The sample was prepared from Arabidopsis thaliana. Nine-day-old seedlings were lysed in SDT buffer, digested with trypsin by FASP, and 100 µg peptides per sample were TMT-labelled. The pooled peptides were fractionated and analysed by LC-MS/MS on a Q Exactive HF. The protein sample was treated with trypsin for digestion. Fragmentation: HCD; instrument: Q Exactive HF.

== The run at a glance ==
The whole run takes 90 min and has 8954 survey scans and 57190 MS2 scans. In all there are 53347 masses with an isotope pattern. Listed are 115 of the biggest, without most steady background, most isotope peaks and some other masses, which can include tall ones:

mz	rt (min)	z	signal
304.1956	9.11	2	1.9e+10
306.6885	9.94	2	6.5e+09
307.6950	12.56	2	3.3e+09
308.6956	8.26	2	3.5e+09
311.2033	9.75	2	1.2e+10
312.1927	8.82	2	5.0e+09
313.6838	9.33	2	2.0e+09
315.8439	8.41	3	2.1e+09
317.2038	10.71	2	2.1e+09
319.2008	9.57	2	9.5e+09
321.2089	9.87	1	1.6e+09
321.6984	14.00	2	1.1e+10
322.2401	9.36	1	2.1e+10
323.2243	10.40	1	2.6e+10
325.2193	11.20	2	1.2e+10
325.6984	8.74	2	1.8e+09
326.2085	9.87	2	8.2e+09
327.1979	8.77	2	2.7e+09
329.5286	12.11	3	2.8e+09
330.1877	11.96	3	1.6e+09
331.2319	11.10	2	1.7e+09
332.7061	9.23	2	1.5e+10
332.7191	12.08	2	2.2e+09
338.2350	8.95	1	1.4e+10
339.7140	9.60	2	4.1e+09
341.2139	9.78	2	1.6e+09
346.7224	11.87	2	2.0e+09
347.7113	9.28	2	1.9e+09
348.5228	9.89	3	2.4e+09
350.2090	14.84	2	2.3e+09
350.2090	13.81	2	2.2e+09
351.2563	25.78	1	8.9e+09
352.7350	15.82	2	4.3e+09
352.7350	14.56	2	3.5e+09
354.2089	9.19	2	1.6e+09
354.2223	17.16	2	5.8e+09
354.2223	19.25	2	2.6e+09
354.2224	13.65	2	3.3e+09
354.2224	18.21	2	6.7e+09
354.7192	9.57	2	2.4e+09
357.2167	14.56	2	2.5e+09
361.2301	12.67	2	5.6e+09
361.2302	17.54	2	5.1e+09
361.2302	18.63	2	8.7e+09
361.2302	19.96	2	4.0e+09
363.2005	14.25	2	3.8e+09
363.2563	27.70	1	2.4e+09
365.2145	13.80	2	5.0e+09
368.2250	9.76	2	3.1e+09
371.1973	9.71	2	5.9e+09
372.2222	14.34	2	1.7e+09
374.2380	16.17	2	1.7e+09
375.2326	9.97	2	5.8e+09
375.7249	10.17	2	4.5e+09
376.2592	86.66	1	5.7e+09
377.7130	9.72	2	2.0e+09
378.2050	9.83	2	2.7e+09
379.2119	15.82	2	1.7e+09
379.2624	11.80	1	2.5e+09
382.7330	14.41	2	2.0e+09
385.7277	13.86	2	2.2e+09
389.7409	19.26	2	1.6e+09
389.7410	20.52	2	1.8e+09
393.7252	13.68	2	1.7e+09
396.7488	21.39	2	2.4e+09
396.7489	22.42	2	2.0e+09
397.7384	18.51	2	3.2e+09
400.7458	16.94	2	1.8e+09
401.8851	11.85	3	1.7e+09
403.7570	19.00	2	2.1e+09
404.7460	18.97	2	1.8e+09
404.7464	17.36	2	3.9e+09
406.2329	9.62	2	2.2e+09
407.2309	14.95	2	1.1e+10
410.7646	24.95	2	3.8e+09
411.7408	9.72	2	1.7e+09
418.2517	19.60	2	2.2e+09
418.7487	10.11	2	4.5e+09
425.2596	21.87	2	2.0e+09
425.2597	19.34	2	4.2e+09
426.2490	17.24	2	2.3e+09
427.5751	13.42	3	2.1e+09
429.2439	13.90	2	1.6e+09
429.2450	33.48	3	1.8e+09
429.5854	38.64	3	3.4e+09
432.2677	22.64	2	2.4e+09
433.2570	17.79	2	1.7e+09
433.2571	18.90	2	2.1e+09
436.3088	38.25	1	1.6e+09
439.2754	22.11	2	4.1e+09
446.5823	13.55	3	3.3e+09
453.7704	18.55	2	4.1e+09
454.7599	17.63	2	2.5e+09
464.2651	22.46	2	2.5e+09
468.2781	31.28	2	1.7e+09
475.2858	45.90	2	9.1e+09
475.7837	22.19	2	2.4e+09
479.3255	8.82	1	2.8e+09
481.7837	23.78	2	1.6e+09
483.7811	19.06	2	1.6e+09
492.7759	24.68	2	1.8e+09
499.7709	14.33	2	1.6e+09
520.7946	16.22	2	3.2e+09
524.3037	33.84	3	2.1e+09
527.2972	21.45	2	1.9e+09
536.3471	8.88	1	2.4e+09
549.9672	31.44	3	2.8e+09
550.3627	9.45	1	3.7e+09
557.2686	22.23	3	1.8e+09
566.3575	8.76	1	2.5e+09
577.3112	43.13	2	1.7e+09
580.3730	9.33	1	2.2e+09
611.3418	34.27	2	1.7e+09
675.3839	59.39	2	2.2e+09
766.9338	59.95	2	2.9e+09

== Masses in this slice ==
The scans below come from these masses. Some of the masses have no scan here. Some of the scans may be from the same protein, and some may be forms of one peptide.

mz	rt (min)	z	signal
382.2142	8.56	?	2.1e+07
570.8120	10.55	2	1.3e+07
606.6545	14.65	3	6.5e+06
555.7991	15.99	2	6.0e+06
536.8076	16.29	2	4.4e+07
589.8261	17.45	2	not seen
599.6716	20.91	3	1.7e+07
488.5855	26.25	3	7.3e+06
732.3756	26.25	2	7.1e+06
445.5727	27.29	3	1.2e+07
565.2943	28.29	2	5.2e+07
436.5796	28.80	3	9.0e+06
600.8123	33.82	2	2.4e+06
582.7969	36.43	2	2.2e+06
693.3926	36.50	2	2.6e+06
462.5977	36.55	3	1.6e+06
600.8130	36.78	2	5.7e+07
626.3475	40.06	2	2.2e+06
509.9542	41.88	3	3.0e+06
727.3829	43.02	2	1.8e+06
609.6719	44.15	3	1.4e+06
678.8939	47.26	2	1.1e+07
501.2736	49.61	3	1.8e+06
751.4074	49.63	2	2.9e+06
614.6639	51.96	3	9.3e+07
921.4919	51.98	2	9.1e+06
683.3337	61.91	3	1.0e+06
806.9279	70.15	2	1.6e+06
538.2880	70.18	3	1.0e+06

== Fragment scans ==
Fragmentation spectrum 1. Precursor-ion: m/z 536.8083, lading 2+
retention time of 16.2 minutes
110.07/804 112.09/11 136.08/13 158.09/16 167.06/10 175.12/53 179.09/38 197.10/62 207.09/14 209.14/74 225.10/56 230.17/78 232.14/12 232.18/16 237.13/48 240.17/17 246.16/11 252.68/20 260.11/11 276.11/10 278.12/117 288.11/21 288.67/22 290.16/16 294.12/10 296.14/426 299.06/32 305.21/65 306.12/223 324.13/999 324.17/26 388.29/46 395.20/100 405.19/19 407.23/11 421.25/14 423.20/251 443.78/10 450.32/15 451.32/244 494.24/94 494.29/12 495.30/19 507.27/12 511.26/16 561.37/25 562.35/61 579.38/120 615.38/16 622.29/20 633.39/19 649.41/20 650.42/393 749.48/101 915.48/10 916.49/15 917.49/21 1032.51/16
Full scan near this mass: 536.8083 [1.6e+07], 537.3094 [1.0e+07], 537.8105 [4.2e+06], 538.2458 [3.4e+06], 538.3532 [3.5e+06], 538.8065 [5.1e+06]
Identified fragments: 451.32 [y1 +K[TMTpro]], 579.38 [y2 +Q], 650.42 [y3 +A], 749.48 [y4 +V], 443.78 [y5++ +H], 324.13 [b3 +[Acetyl]-GSH], 423.20 [b4 +V], 494.24 [b5 +A], 622.29 [b6 +Q], 561.37 [y2-H2O], 562.35 [y2-NH3], 633.39 [y3-NH3], 306.12 [b3-H2O], 405.19 [b4-H2O], 296.14 [a3], 395.20 [a4], 197.10 [internal SH-CO], 207.09 [internal SH-H2O], 209.14 [internal HV-CO], 225.10 [internal SH], 237.13 [internal HV], 324.17 [internal SHV], 110.07 [imm H], 305.21 [whole tag]
Proposed sequence: [Acetyl]-GSHVAQK[TMTpro]
How sure: high
Source protein: UDP-glycosyltransferase 85A2 (UGT85A2, Q9ZWJ3)

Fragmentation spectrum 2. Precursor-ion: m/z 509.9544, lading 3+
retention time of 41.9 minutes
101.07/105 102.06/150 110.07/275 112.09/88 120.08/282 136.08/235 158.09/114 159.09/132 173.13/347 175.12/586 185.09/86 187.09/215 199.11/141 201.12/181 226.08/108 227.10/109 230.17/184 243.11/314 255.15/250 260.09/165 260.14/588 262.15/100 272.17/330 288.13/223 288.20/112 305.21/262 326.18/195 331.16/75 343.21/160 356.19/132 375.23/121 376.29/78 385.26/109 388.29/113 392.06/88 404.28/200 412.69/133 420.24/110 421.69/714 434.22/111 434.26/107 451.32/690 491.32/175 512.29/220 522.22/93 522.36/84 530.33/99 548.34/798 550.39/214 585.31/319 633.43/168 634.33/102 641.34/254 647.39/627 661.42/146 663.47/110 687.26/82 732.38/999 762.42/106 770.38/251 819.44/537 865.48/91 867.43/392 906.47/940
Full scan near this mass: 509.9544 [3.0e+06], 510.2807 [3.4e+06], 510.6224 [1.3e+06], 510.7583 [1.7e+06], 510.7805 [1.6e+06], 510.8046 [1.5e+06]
Identified fragments: 175.12 [y1 +R], 262.15 [y2 +S], 375.23 [y3 +L], 512.29 [y4 +H], 641.34 [y5 +E], 770.38 [y6 +E], 867.43 [y7 +P], 434.22 [y7++], 404.28 [b1 +[TMTpro]-V], 491.32 [b2 +S], 548.34 [b3 +G], 661.42 [b4 +I], 158.09 [y1-NH3], 530.33 [b3-H2O], 376.29 [a1], 633.43 [a4], 102.06 [imm E], 110.07 [imm H], 112.09 [imm R-NH3], 305.21 [whole tag]
Proposed sequence: [TMTpro]-VSGIPEEHLSR
How sure: high
Source protein: NADH dehydrogenase [ubiquinone] iron-sulfur protein 4, mitochondrial (FRO1, Q9FJW4)

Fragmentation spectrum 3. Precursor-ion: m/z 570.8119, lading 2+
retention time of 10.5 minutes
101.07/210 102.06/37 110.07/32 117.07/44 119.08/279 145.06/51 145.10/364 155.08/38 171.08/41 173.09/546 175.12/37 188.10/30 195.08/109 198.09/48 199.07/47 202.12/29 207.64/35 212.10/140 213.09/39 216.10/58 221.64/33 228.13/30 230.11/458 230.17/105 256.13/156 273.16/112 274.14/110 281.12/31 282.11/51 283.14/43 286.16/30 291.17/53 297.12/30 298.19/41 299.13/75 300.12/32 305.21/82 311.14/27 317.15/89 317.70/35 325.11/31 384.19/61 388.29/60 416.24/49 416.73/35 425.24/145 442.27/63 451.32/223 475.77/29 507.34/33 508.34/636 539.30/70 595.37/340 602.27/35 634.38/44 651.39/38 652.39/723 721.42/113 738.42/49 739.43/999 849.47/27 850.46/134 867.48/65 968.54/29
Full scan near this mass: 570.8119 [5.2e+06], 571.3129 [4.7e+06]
Identified fragments: 451.32 [y1 +K[TMTpro]], 508.34 [y2 +G], 595.37 [y3 +S], 652.39 [y4 +G], 739.43 [y5 +S], 867.48 [y6 +Q], 968.54 [y7 +T], 173.09 [b2 +TA], 274.14 [b3 +T], 634.38 [y4-H2O], 317.70 [y4-H2O++], 721.42 [y5-H2O], 849.47 [y6-H2O], 850.46 [y6-NH3], 425.24 [y6-H2O++], 475.77 [y7-H2O++], 155.08 [b2-H2O], 256.13 [b3-H2O], 384.19 [b4-H2O], 145.10 [a2], 117.07 [internal SG-CO], 145.06 [internal SG], 188.10 [internal QS-CO], 198.09 [internal QS-H2O], 202.12 [internal TQ-CO], 212.10 [internal TQ-H2O], 216.10 [internal QS], 230.11 [internal TQ], 299.13 [internal TQS-H2O], 317.15 [internal TQS], 101.07 [imm Q], 305.21 [whole tag]
Proposed sequence: TATQSGSGK[TMTpro]
How sure: high
Source protein: NADH dehydrogenase [ubiquinone] iron-sulfur protein 4, mitochondrial (FRO1, Q9FJW4)

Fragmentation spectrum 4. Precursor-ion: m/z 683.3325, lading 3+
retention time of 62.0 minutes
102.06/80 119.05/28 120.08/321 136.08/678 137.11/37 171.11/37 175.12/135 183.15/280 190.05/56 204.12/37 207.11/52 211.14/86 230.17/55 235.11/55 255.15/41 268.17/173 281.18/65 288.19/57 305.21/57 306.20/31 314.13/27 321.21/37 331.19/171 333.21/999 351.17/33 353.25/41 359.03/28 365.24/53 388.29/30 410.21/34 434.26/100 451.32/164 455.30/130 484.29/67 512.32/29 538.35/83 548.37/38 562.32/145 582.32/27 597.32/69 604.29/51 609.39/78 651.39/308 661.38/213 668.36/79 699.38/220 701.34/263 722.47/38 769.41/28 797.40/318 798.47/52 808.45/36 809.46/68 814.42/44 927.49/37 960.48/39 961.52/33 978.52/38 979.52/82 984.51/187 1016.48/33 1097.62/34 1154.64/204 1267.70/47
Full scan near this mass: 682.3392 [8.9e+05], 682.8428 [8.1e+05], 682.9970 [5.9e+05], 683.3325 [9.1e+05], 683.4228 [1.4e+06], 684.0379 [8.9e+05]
Identified fragments: 175.12 [y1 +R], 604.29 [y5], 701.34 [y6 +P], 351.17 [y6++], 814.42 [y7 +L], 1016.48 [y9 +SD], 434.26 [b1 +[TMTpro]-E], 597.32 [b2 +Y], 668.36 [b3 +A], 797.40 [b4 +E], 255.15 [y2-NH3], 102.06 [imm E], 136.08 [imm Y], 305.21 [whole tag]
Proposed sequence: [TMTpro]-EYAEYASDLPTAC[Carbamidomethyl]PR selected as M+1
How sure: high
Source protein: hypothetical protein (AT9943_LOCUS170, A0A7G2DS10)

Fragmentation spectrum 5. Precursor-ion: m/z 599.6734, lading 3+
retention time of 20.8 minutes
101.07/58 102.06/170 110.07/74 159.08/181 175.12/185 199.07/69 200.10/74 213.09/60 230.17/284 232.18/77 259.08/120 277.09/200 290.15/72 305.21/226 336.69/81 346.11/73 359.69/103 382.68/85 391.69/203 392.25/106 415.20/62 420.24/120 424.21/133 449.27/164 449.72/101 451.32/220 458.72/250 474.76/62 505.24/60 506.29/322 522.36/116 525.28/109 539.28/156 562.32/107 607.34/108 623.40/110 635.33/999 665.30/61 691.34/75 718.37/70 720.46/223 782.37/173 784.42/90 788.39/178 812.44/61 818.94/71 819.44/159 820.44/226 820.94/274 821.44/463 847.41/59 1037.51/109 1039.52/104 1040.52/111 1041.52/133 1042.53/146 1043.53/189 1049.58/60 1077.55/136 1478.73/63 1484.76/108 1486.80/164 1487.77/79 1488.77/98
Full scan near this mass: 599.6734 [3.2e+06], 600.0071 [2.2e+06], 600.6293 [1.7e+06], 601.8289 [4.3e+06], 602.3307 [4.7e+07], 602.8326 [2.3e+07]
Identified fragments: 451.32 [y1 +K[TMTpro]], 522.36 [y2 +A], 623.40 [y3 +T], 720.46 [y4 +P], 474.76 [b5++], 1077.55 [b6 +E], 539.28 [b6++], 101.07 [imm Q], 102.06 [imm E], 305.21 [whole tag]
Proposed sequence: [TMTpro]-QRETEEPTAK[TMTpro]
How sure: fairly high
Source protein: ABC transporter F family member 3 (ABCF3, Q8H0V6)

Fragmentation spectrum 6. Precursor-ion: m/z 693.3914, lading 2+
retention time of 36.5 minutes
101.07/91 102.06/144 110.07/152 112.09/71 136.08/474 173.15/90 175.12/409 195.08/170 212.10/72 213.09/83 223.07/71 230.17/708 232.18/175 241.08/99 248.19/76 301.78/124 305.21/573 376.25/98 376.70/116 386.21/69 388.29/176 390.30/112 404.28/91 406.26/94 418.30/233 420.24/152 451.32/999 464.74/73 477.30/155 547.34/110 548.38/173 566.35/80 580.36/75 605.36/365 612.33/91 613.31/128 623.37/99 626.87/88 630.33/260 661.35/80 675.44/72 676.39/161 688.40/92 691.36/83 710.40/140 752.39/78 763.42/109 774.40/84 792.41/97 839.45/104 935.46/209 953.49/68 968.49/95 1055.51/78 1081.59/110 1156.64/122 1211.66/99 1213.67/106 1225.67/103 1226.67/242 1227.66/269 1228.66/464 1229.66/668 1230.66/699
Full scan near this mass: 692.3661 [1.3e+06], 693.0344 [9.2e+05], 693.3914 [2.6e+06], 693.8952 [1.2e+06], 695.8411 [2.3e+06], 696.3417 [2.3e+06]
Identified fragments: 451.32 [y1 +K[TMTpro]], 566.35 [y2 +D], 623.37 [y3 +G], 710.40 [y4 +S], 839.45 [y5 +E], 968.49 [y6 +E], 418.30 [b1 +[TMTpro]-L], 547.34 [b2 +E], 676.39 [b3 +E], 763.42 [b4 +S], 935.46 [b6 +GD], 605.36 [y3-H2O], 390.30 [a1], 102.06 [imm E], 305.21 [whole tag]
Proposed sequence: [TMTpro]-LEESGDK[TMTpro]
How sure: high
Source protein: Uncharacterized protein At3g49140 (At3g49140, Q0WMN5)

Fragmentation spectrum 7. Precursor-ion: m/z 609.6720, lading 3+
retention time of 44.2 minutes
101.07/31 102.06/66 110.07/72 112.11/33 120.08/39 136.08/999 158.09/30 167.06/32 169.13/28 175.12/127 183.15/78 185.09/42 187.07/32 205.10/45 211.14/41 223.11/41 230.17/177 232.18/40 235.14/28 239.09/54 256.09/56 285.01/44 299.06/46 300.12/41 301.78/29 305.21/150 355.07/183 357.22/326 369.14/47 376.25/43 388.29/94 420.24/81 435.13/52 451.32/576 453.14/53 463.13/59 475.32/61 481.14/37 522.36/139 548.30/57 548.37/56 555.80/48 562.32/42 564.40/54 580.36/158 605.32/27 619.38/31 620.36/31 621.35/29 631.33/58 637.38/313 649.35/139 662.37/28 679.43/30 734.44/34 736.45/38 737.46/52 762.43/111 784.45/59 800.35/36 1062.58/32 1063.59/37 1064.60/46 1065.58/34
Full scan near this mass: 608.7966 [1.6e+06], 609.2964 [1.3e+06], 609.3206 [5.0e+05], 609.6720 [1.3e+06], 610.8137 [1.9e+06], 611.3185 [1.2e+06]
Identified fragments: 451.32 [y1 +K[TMTpro]], 580.36 [y2 +E], 679.43 [y3 +V], 1065.58 [y7], 420.24 [b1 +[TMTpro]-D], 548.30 [b2 +Q], 649.35 [b3 +T], 762.43 [b4 +L], 631.33 [b3-H2O], 621.35 [a3], 734.44 [a4], 300.12 [internal PSD], 101.07 [imm Q], 102.06 [imm E], 305.21 [whole tag]
Proposed sequence: [TMTpro]-DQTLPSDSVEK[TMTpro]
How sure: high
Source protein: hypothetical protein (AT9943_LOCUS170, A0A7G2DS10)

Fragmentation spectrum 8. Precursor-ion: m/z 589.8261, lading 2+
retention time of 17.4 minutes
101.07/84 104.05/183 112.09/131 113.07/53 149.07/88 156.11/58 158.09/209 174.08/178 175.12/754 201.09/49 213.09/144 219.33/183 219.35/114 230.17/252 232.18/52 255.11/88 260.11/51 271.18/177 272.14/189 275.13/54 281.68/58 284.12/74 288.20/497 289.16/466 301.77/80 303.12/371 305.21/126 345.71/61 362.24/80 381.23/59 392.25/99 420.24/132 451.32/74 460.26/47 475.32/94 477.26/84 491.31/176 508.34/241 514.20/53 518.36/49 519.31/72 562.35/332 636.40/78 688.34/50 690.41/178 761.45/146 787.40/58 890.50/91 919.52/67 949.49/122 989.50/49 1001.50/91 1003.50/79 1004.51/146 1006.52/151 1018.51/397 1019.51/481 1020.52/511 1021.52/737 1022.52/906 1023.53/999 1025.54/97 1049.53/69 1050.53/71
Identified fragments: 175.12 [y1 +R], 289.16 [y2 +N], 688.34 [y6], 787.40 [y7 +V], 392.25 [b1 +[TMTpro]-S], 491.31 [b2 +V], 562.35 [b3 +A], 690.41 [b4 +Q], 761.45 [b5 +A], 890.50 [b6 +E], 158.09 [y1-NH3], 272.14 [y2-NH3], 101.07 [imm Q], 112.09 [imm R-NH3], 305.21 [whole tag]
Proposed sequence: [TMTpro]-SVAQAENR
How sure: high
Source protein: hypothetical protein (AT9943_LOCUS170, A0A7G2DS10)

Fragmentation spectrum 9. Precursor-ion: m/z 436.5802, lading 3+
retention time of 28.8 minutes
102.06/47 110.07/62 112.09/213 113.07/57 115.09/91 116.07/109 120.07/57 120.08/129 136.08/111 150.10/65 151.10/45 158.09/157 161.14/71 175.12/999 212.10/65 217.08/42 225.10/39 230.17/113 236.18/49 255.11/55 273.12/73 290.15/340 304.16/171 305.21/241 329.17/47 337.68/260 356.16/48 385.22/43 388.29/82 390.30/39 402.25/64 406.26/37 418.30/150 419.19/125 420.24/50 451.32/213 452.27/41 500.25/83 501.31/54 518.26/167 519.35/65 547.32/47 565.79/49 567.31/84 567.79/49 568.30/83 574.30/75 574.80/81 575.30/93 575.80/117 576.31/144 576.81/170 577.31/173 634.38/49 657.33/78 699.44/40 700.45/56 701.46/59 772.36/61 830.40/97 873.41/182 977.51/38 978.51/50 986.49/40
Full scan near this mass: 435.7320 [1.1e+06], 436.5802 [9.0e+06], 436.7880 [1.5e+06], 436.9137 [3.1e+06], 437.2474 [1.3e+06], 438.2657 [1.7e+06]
Identified fragments: 175.12 [y1 +R], 290.15 [y2 +D], 419.19 [y3 +E], 518.26 [y4 +V], 337.68 [y5++ +R], 418.30 [b1 +[TMTpro]-L], 519.35 [b2 +T], 634.38 [b3 +D], 567.31 [b7++], 158.09 [y1-NH3], 273.12 [y2-NH3], 500.25 [y4-H2O], 657.33 [y5-NH3], 329.17 [y5-NH3++], 772.36 [y6-NH3], 873.41 [y7-NH3], 390.30 [a1], 217.08 [internal TD], 385.22 [internal RVE], 102.06 [imm E], 112.09 [imm R-NH3], 305.21 [whole tag]
Proposed sequence: [TMTpro]-LTDRVEDR
How sure: high
Source protein: Nascent polypeptide-associated complex subunit alpha-like UBA domain-containing protein (At3g06610, A0A384KCV4)

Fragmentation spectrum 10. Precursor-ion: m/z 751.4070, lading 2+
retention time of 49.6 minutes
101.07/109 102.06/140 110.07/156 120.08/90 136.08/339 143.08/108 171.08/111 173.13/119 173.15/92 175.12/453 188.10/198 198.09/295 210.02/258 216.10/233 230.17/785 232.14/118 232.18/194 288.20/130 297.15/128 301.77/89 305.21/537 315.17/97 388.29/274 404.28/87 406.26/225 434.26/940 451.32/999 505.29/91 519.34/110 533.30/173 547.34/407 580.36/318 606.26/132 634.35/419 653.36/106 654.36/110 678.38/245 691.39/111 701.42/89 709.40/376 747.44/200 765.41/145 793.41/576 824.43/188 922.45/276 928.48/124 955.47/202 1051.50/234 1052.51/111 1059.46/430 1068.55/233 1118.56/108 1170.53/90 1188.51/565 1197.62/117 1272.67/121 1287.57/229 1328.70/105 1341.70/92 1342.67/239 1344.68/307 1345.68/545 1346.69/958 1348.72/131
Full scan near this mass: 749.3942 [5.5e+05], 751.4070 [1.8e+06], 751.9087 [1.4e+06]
Identified fragments: 451.32 [y1 +K[TMTpro]], 580.36 [y2 +E], 709.40 [y3 +E], 824.43 [y4 +D], 955.47 [y5 +M], 1068.55 [y6 +L], 434.26 [b1 +[TMTpro]-E], 547.34 [b2 +L], 678.38 [b3 +M], 793.41 [b4 +D], 922.45 [b5 +E], 1051.50 [b6 +E], 691.39 [y3-H2O], 406.26 [a1], 519.34 [a2], 765.41 [a4], 102.06 [imm E], 305.21 [whole tag]
Proposed sequence: [TMTpro]-ELMDEEK[TMTpro]
How sure: high
Source protein: UDP-glycosyltransferase 85A2 (UGT85A2, Q9ZWJ3)

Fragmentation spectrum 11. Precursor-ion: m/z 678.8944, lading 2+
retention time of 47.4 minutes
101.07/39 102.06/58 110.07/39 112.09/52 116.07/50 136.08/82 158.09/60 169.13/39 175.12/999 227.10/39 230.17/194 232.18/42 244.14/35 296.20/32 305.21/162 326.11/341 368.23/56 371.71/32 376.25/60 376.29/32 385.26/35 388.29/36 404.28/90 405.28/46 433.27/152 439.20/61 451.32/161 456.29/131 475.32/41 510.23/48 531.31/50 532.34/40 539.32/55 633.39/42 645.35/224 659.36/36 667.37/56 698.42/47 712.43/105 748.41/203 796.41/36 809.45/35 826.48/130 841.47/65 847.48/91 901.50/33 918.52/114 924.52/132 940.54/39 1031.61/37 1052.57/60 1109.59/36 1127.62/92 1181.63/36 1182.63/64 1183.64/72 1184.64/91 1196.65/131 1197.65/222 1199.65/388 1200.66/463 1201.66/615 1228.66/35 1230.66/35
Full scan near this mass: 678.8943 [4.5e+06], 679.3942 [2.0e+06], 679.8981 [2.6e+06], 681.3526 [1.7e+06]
Identified fragments: 175.12 [y1 +R], 385.26 [y3 +PI], 456.29 [y4 +A], 698.42 [y6 +IE], 924.52 [y8 +PE], 433.27 [b1 +[TMTpro]-Q], 659.36 [b3 +PE], 901.50 [b5 +IE], 158.09 [y1-NH3], 368.23 [y3-NH3], 809.45 [y7-H2O], 405.28 [a1], 101.07 [imm Q], 102.06 [imm E], 112.09 [imm R-NH3], 305.21 [whole tag]
Proposed sequence: [TMTpro]-QPEIEAPIR
How sure: medium
Source protein: Zinc-finger homeodomain protein 8 (ZHD8, Q9LXG0), if the peptide is right

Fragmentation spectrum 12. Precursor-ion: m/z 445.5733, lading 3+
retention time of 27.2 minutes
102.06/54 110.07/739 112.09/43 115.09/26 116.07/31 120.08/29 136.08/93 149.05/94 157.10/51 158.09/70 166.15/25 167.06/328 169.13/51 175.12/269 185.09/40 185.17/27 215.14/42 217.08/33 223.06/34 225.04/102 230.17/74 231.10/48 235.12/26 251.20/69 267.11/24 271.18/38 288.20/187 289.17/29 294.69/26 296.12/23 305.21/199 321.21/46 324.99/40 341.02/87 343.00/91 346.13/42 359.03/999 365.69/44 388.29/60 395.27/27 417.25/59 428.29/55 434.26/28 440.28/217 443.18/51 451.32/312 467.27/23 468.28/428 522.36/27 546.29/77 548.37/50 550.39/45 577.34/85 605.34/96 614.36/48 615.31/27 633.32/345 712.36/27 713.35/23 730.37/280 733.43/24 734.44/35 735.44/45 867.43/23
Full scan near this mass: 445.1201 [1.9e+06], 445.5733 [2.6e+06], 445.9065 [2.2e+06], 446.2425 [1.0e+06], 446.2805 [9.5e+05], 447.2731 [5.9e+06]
Identified fragments: 175.12 [y1 +R], 288.20 [y2 +I], 417.25 [y3 +E], 546.29 [y4 +E], 633.32 [y5 +S], 730.37 [y6 +P], 365.69 [y6++], 867.43 [y7 +H], 468.28 [b1 +[TMTpro]-Y], 605.34 [b2 +H], 158.09 [y1-NH3], 271.18 [y2-NH3], 615.31 [y5-H2O], 712.36 [y6-H2O], 713.35 [y6-NH3], 440.28 [a1], 577.34 [a2], 157.10 [internal PS-CO], 185.09 [internal PS], 217.08 [internal SE], 235.12 [internal HP], 346.13 [internal SEE], 443.18 [internal PSEE], 102.06 [imm E], 110.07 [imm H], 112.09 [imm R-NH3], 136.08 [imm Y], 305.21 [whole tag]
Proposed sequence: [TMTpro]-YHPSEEIR
How sure: high
Source protein: Uncharacterized protein At3g49140 (At3g49140, Q0WMN5)

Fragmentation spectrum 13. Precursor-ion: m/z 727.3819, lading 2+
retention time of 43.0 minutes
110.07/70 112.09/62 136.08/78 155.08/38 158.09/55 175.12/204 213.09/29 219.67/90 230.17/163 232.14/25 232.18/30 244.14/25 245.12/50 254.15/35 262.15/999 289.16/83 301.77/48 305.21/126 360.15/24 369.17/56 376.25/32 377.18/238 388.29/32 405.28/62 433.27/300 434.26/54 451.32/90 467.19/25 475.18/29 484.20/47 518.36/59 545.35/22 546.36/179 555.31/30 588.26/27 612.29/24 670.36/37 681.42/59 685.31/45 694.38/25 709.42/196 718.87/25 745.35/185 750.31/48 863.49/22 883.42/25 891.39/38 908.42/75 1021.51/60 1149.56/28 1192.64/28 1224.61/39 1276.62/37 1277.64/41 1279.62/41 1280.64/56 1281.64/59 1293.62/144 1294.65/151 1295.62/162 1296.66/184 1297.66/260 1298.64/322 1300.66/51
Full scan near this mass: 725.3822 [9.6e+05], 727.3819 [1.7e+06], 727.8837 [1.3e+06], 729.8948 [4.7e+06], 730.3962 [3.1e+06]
Identified fragments: 175.12 [y1 +R], 262.15 [y2 +S], 377.18 [y3 +D], 745.35 [y7], 433.27 [b1 +[TMTpro]-Q], 546.36 [b2 +I], 709.42 [b3 +Y], 863.49 [b5 +PG], 158.09 [y1-NH3], 244.14 [y2-H2O], 245.12 [y2-NH3], 360.15 [y3-NH3], 475.18 [y4-NH3], 891.39 [y8-NH3], 405.28 [a1], 518.36 [a2], 681.42 [a3], 718.87 [p-NH3++], 155.08 [internal PG], 254.15 [internal PGV], 369.17 [internal PGVD], 484.20 [internal PGVDD], 112.09 [imm R-NH3], 136.08 [imm Y], 305.21 [whole tag]
Proposed sequence: [TMTpro]-QIYPGVDDSR
How sure: high
Source protein: NAD(P)-binding Rossmann-fold superfamily protein (At4g03140, F4JI53)

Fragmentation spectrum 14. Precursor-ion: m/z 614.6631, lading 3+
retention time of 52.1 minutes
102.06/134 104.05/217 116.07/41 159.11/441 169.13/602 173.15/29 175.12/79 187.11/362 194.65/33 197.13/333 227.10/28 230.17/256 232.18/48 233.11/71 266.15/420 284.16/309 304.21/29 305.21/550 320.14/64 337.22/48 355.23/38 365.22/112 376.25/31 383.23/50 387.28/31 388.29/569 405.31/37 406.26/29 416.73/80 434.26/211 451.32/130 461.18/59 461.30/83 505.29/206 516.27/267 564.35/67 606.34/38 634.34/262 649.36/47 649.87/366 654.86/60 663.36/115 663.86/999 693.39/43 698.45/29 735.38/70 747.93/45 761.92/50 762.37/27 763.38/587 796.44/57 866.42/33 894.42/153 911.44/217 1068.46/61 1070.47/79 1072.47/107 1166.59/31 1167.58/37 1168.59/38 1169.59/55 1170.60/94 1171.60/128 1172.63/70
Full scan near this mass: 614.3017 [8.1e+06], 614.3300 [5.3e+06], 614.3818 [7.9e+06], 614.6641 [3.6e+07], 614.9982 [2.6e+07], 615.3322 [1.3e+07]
Identified fragments: 233.11 [y2 +VD], 320.14 [y3 +S], 516.27 [y5 +PV], 434.26 [b1 +[TMTpro]-E], 505.29 [b2 +A], 634.34 [b3 +E], 763.38 [b4 +E], 894.42 [b5 +M], 663.86 [b6++ +K[TMTpro]], 761.92 [b8++ +PV], 654.86 [b6-H2O++], 796.44 [b9-H2O++], 406.26 [a1], 606.34 [a3], 735.38 [a4], 866.42 [a5], 266.15 [internal PVS-H2O], 284.16 [internal PVS], 383.23 [internal PVSV], 693.39 [internal EMK[TMTpro]], 102.06 [imm E], 104.05 [imm M], 305.21 [whole tag]
Proposed sequence: [TMTpro]-EAEEMK[TMTpro]PVSVD
How sure: high
Source protein: Bifunctional L-3-cyanoalanine synthase/cysteine synthase C1, mitochondrial (CYSC1, Q9S757)

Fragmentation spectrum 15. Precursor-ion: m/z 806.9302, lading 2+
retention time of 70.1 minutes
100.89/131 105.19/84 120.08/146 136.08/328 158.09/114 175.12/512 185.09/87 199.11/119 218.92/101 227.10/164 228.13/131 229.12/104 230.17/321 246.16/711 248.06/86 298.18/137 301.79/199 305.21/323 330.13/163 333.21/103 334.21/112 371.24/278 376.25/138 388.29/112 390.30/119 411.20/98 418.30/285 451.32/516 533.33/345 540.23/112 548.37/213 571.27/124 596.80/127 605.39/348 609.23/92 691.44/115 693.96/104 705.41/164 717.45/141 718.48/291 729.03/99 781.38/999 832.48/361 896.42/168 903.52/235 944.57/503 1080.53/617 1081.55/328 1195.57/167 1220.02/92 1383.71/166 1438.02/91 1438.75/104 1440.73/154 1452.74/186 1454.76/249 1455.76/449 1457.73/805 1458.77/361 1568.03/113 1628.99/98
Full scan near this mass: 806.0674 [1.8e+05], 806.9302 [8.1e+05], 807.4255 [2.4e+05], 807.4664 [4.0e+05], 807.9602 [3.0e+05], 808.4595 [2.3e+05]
Identified fragments: 175.12 [y1 +R], 246.16 [y2 +A], 781.38 [y7], 896.42 [y8 +D], 1080.53 [y10 +AI], 1195.57 [y11 +D], 418.30 [b1 +[TMTpro]-L], 533.33 [b2 +D], 717.45 [b4 +AI], 832.48 [b5 +D], 903.52 [b6 +A], 1438.75 [b11], 158.09 [y1-NH3], 390.30 [a1], 136.08 [imm Y], 305.21 [whole tag]
Proposed sequence: [TMTpro]-LDAIDAYTAEAR
How sure: high
Source protein: ABC transporter F family member 3 (ABCF3, Q8H0V6)

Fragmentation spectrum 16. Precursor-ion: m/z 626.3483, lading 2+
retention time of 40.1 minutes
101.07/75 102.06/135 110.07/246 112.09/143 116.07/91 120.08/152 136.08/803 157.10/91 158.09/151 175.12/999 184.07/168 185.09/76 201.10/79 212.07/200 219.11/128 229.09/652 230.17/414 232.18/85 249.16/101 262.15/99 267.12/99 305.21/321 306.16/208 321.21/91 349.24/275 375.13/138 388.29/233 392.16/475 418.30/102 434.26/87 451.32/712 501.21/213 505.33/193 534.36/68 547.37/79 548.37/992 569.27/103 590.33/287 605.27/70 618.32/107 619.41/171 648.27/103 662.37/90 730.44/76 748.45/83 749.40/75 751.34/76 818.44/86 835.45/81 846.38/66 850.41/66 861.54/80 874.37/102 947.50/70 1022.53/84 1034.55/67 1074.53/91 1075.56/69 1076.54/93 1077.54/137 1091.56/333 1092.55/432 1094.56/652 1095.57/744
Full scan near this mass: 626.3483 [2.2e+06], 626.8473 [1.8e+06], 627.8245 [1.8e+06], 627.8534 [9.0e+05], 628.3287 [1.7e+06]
Identified fragments: 175.12 [y1 +R], 618.32 [y5], 418.30 [b1 +[TMTpro]-L], 505.33 [b2 +S], 835.45 [b5 +ENS], 158.09 [y1-NH3], 102.06 [imm E], 112.09 [imm R-NH3], 305.21 [whole tag]
Proposed sequence: [TMTpro]-LSENSLER
How sure: medium
Alternatives: [TMTpro]-LESSNELR, very low
Different peptides fit this precursor.
Source protein: Transcription initiation factor TFIID subunit 1 (TAF1, Q8LRK9), if the peptide is right

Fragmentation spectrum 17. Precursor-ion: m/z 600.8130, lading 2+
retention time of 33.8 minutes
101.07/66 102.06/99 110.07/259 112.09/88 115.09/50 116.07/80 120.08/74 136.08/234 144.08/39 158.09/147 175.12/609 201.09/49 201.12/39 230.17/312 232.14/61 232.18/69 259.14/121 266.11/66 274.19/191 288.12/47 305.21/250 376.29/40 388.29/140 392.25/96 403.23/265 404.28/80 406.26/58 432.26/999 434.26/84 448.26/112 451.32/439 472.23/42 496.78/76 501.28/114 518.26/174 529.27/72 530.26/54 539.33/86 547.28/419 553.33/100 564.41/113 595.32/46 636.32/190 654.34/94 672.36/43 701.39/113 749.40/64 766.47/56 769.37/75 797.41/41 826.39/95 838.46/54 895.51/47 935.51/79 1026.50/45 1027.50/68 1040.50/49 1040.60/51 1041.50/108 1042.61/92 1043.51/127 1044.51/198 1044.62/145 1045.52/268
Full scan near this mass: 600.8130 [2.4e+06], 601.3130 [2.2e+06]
Identified fragments: 175.12 [y1 +R], 432.26 [y4 +GVT], 547.28 [y5 +D], 392.25 [b1 +[TMTpro]-S], 654.34 [b3 +FD], 769.37 [b4 +D], 826.39 [b5 +G], 1026.50 [b7 +VT], 158.09 [y1-NH3], 259.14 [y2-NH3], 529.27 [y5-H2O], 530.26 [y5-NH3], 112.09 [imm R-NH3], 120.08 [imm F], 305.21 [whole tag]
Proposed sequence: [TMTpro]-SFDDGVTR
How sure: fairly high
Source protein: Aldehyde dehydrogenase family 3 member H1 (ALDH3H1, Q70DU8)

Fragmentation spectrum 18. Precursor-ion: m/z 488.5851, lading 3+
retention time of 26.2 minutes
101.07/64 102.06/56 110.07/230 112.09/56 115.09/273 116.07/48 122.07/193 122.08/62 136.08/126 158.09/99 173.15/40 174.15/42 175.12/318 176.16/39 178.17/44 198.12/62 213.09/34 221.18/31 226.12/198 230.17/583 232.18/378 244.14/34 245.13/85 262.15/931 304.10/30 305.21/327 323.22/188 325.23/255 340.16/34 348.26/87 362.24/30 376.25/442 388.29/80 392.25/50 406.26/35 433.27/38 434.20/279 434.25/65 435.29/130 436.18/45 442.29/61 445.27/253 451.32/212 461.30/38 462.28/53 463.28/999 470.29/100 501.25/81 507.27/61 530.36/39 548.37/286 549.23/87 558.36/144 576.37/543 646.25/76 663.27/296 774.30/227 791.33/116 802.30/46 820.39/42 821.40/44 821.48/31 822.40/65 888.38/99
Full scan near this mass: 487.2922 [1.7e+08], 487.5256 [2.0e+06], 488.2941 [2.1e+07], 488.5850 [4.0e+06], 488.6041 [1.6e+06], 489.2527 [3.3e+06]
Identified fragments: 175.12 [y1 +R], 262.15 [y2 +S], 434.20 [y4 +GD], 549.23 [y5 +D], 663.27 [y6 +N], 791.33 [y7 +Q], 888.38 [y8 +P], 376.25 [b1 +[TMTpro]-A], 463.28 [b2 +S], 576.37 [b3 +L], 158.09 [y1-NH3], 244.14 [y2-H2O], 245.13 [y2-NH3], 646.25 [y6-NH3], 774.30 [y7-NH3], 436.18 [y8-NH3++], 445.27 [b2-H2O], 558.36 [b3-H2O], 348.26 [a1], 435.29 [a2], 548.37 [a3], 198.12 [internal PQ-CO], 226.12 [internal PQ], 340.16 [internal PQN], 101.07 [imm Q], 112.09 [imm R-NH3], 305.21 [whole tag]
Proposed sequence: [TMTpro]-ASLPQNDGDSR
How sure: high
Source protein: Uncharacterized protein At3g49140 (At3g49140, Q0WMN5)

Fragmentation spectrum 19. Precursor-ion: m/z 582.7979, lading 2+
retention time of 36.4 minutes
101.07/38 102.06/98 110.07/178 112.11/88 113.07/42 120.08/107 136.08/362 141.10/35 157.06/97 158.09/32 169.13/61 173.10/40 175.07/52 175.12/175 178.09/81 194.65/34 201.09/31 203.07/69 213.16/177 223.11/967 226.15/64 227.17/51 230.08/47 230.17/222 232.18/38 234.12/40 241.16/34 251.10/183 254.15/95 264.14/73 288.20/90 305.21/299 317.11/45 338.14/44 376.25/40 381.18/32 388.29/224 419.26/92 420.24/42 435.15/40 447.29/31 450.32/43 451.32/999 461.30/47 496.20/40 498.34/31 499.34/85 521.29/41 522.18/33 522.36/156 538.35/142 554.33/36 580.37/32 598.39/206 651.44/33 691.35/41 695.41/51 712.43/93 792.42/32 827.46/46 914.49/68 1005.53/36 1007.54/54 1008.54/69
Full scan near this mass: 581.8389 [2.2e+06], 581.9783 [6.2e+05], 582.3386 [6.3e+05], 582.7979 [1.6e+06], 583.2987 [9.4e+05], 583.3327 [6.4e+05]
Identified fragments: 451.32 [y1 +K[TMTpro]], 598.39 [y2 +F], 712.43 [y3 +N], 827.46 [y4 +D], 914.49 [y5 +S], 251.10 [b2 +SY], 338.14 [b3 +S], 695.41 [y3-NH3], 435.15 [b4-H2O], 223.11 [a2], 175.07 [internal SD-CO], 203.07 [internal SD], 230.08 [internal DN], 317.11 [internal SDN], 120.08 [imm F], 136.08 [imm Y], 305.21 [whole tag]
Proposed sequence: SYSDNFK[TMTpro]
How sure: high
Source protein: NADH dehydrogenase [ubiquinone] iron-sulfur protein 4, mitochondrial (FRO1, Q9FJW4)

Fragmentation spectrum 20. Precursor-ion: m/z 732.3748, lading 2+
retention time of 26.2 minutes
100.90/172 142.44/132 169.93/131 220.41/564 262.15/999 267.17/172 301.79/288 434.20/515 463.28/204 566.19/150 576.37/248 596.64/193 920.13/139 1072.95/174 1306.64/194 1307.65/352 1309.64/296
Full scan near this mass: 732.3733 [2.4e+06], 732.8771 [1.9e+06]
The same neutral mass as scan 18, at another charge and at about the same time. The peaks in common include that scan's b2, b3, y2 and y4.
Identified fragments: 262.15 [y2 +SR], 434.20 [y4 +GD], 463.28 [b2 +[TMTpro]-AS], 576.37 [b3 +L]
Proposed sequence: [TMTpro]-ASLPQNDGDSR
How sure: fairly high
Source protein: Uncharacterized protein At3g49140 (At3g49140, Q0WMN5)

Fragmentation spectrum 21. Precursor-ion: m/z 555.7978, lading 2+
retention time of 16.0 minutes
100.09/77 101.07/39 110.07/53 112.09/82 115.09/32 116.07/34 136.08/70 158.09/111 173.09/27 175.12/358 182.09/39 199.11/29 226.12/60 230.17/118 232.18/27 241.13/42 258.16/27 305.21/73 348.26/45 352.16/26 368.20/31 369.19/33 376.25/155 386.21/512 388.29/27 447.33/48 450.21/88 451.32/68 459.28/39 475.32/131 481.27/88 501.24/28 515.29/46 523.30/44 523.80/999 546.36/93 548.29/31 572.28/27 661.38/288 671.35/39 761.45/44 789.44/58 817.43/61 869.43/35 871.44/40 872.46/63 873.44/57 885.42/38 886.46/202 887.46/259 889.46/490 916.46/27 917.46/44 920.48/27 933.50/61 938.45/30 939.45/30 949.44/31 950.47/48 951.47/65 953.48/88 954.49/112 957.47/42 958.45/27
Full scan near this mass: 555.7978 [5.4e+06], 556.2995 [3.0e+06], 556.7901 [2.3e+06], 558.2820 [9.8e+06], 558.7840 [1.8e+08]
Identified fragments: 175.12 [y1 +R], 450.21 [y3 +QM[Oxidation]], 376.25 [b1 +[TMTpro]-A], 475.32 [b2 +V], 546.36 [b3 +A], 661.38 [b4 +D], 789.44 [b5 +Q], 158.09 [y1-NH3], 258.16 [y2-CH4SO], 386.21 [y3-CH4SO], 501.24 [y4-CH4SO], 572.28 [y5-CH4SO], 671.35 [y6-CH4SO], 348.26 [a1], 447.33 [a2], 761.45 [a5], 523.80 [p-CH4SO++], 101.07 [imm Q], 112.09 [imm R-NH3], 305.21 [whole tag]
Proposed sequence: [TMTpro]-AVADQM[Oxidation]R
How sure: medium
Source protein: SKP1-like protein 3 (ASK3, Q9SL93) (or a close relative), if the peptide is right

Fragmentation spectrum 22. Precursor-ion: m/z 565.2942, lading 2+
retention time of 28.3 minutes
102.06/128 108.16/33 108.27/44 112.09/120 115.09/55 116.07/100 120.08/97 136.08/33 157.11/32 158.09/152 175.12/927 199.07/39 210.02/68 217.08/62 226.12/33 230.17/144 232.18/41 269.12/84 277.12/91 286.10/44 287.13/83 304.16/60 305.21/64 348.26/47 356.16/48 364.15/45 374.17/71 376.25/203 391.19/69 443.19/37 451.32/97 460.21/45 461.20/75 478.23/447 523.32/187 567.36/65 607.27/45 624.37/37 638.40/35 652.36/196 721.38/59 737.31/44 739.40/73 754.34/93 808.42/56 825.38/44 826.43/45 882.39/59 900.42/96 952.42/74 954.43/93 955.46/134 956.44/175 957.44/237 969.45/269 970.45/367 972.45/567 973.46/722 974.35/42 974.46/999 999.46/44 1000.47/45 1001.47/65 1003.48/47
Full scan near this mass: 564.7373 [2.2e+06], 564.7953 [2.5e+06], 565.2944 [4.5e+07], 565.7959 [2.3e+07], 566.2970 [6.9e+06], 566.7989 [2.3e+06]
Identified fragments: 175.12 [y1 +R], 304.16 [y2 +E], 391.19 [y3 +S], 478.23 [y4 +S], 607.27 [y5 +E], 754.34 [y6 +F], 376.25 [b1 +[TMTpro]-A], 523.32 [b2 +F], 652.36 [b3 +E], 739.40 [b4 +S], 826.43 [b5 +S], 157.11 [y1-H2O], 158.09 [y1-NH3], 287.13 [y2-NH3], 374.17 [y3-NH3], 460.21 [y4-H2O], 461.20 [y4-NH3], 737.31 [y6-NH3], 721.38 [b4-H2O], 808.42 [b5-H2O], 348.26 [a1], 624.37 [a3], 364.15 [internal FES], 102.06 [imm E], 112.09 [imm R-NH3], 120.08 [imm F], 305.21 [whole tag]
Proposed sequence: [TMTpro]-AFESSER
How sure: high
Source protein: ABC transporter F family member 3 (ABCF3, Q8H0V6)

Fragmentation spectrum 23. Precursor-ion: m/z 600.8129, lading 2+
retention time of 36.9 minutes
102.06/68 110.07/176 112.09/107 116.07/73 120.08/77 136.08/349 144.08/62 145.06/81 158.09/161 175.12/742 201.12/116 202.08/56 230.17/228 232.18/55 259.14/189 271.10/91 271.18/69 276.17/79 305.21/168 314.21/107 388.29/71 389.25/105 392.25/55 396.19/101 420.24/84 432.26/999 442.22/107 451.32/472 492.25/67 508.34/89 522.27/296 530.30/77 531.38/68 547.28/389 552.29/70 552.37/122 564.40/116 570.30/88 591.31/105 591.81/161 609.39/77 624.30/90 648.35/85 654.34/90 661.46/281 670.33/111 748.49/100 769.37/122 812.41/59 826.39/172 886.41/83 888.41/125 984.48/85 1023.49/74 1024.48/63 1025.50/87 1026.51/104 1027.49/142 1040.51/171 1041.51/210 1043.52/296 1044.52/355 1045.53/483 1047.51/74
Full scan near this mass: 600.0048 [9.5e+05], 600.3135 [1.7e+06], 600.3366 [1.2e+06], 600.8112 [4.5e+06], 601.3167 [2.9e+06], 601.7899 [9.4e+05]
Same precursor as scan 17, but 3 min later. Shared peaks include scan 17's b1, b3, b4, b5, b7, y1, y4 and y5.
Identified fragments: 175.12 [y1 +R], 276.17 [y2 +T], 432.26 [y4 +GV], 547.28 [y5 +D], 392.25 [b1 +[TMTpro]-S], 654.34 [b3 +FD], 769.37 [b4 +D], 826.39 [b5 +G], 1026.51 [b7 +VT], 158.09 [y1-NH3], 259.14 [y2-NH3], 396.19 [y7-H2O++], 591.81 [p-H2O++], 112.09 [imm R-NH3], 120.08 [imm F], 305.21 [whole tag]
Proposed sequence: [TMTpro]-SFDDGVTR
How sure: high
Source protein: Aldehyde dehydrogenase family 3 member H1 (ALDH3H1, Q70DU8)

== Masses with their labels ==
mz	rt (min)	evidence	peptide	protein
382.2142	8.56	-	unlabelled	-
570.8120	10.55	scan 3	TATQSGSGK[TMTpro]	FRO1
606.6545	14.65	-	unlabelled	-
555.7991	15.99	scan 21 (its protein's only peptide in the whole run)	[TMTpro]-AVADQM[Oxidation]R (uncertain)	ASK3 (or a close relative), if the peptide is right (rests on one peptide)
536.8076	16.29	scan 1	[Acetyl]-GSHVAQK[TMTpro]	UGT85A2
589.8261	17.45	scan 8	[TMTpro]-SVAQAENR	hypothetical protein (A0A7G2DS10)
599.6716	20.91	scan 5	[TMTpro]-QRETEEPTAK[TMTpro]	ABCF3
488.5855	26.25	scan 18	[TMTpro]-ASLPQNDGDSR	At3g49140
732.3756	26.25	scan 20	[TMTpro]-ASLPQNDGDSR	At3g49140
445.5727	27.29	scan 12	[TMTpro]-YHPSEEIR	At3g49140
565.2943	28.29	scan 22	[TMTpro]-AFESSER	ABCF3
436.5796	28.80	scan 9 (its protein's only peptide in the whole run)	[TMTpro]-LTDRVEDR	Nascent polypeptide-associated complex subunit alpha-like UBA domain-containing protein (A0A384KCV4) (rests on one peptide)
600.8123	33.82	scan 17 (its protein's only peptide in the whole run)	[TMTpro]-SFDDGVTR	ALDH3H1 (rests on one peptide)
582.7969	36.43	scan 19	SYSDNFK[TMTpro]	FRO1
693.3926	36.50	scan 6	[TMTpro]-LEESGDK[TMTpro]	At3g49140
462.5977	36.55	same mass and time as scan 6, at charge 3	[TMTpro]-LEESGDK[TMTpro]	At3g49140
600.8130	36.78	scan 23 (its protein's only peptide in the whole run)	[TMTpro]-SFDDGVTR	ALDH3H1 (rests on one peptide)
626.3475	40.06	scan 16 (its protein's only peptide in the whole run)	[TMTpro]-LSENSLER (uncertain)	TAF1, if the peptide is right (rests on one peptide)
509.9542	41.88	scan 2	[TMTpro]-VSGIPEEHLSR	FRO1
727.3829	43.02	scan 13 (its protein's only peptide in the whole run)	[TMTpro]-QIYPGVDDSR	NAD(P)-binding Rossmann-fold superfamily protein (F4JI53) (rests on one peptide)
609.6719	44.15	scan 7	[TMTpro]-DQTLPSDSVEK[TMTpro]	hypothetical protein (A0A7G2DS10)
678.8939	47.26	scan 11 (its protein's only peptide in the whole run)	[TMTpro]-QPEIEAPIR (uncertain)	ZHD8, if the peptide is right (rests on one peptide)
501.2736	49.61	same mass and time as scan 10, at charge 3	[TMTpro]-ELMDEEK[TMTpro]	UGT85A2
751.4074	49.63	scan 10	[TMTpro]-ELMDEEK[TMTpro]	UGT85A2
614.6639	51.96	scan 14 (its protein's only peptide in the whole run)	[TMTpro]-EAEEMK[TMTpro]PVSVD	CYSC1 (rests on one peptide)
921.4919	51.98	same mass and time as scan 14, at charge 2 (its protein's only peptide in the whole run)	[TMTpro]-EAEEMK[TMTpro]PVSVD	CYSC1 (rests on one peptide)
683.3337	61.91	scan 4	[TMTpro]-EYAEYASDLPTAC[Carbamidomethyl]PR selected as M+1	hypothetical protein (A0A7G2DS10)
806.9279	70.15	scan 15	[TMTpro]-LDAIDAYTAEAR	ABCF3
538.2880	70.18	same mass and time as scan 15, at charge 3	[TMTpro]-LDAIDAYTAEAR	ABCF3

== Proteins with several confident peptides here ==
- Scans 1 and 10: 2 peptides of UDP-glycosyltransferase 85A2 (UGT85A2, Q9ZWJ3). These scans cover residues 2-8 and 434-440 of its 481 residues.
- Scans 2, 3 and 19: 3 peptides of NADH dehydrogenase [ubiquinone] iron-sulfur protein 4, mitochondrial (FRO1, Q9FJW4). These scans cover residues 42-52, 62-70 and 139-145 of its 154 residues.
- Scans 4, 7 and 8: 3 peptides of hypothetical protein (AT9943_LOCUS170, A0A7G2DS10). These scans cover residues 470-484, 842-852 and 1164-1171 of its 1397 residues.
- Scans 5, 15 and 22: 3 peptides of ABC transporter F family member 3 (ABCF3, Q8H0V6). These scans cover residues 273-282, 307-318 and 438-444 of its 715 residues.
- Scans 6, 12, 18 and 20: 3 peptides of Uncharacterized protein At3g49140 (At3g49140, Q0WMN5). These scans cover residues 97-115 and 415-421 of its 499 residues.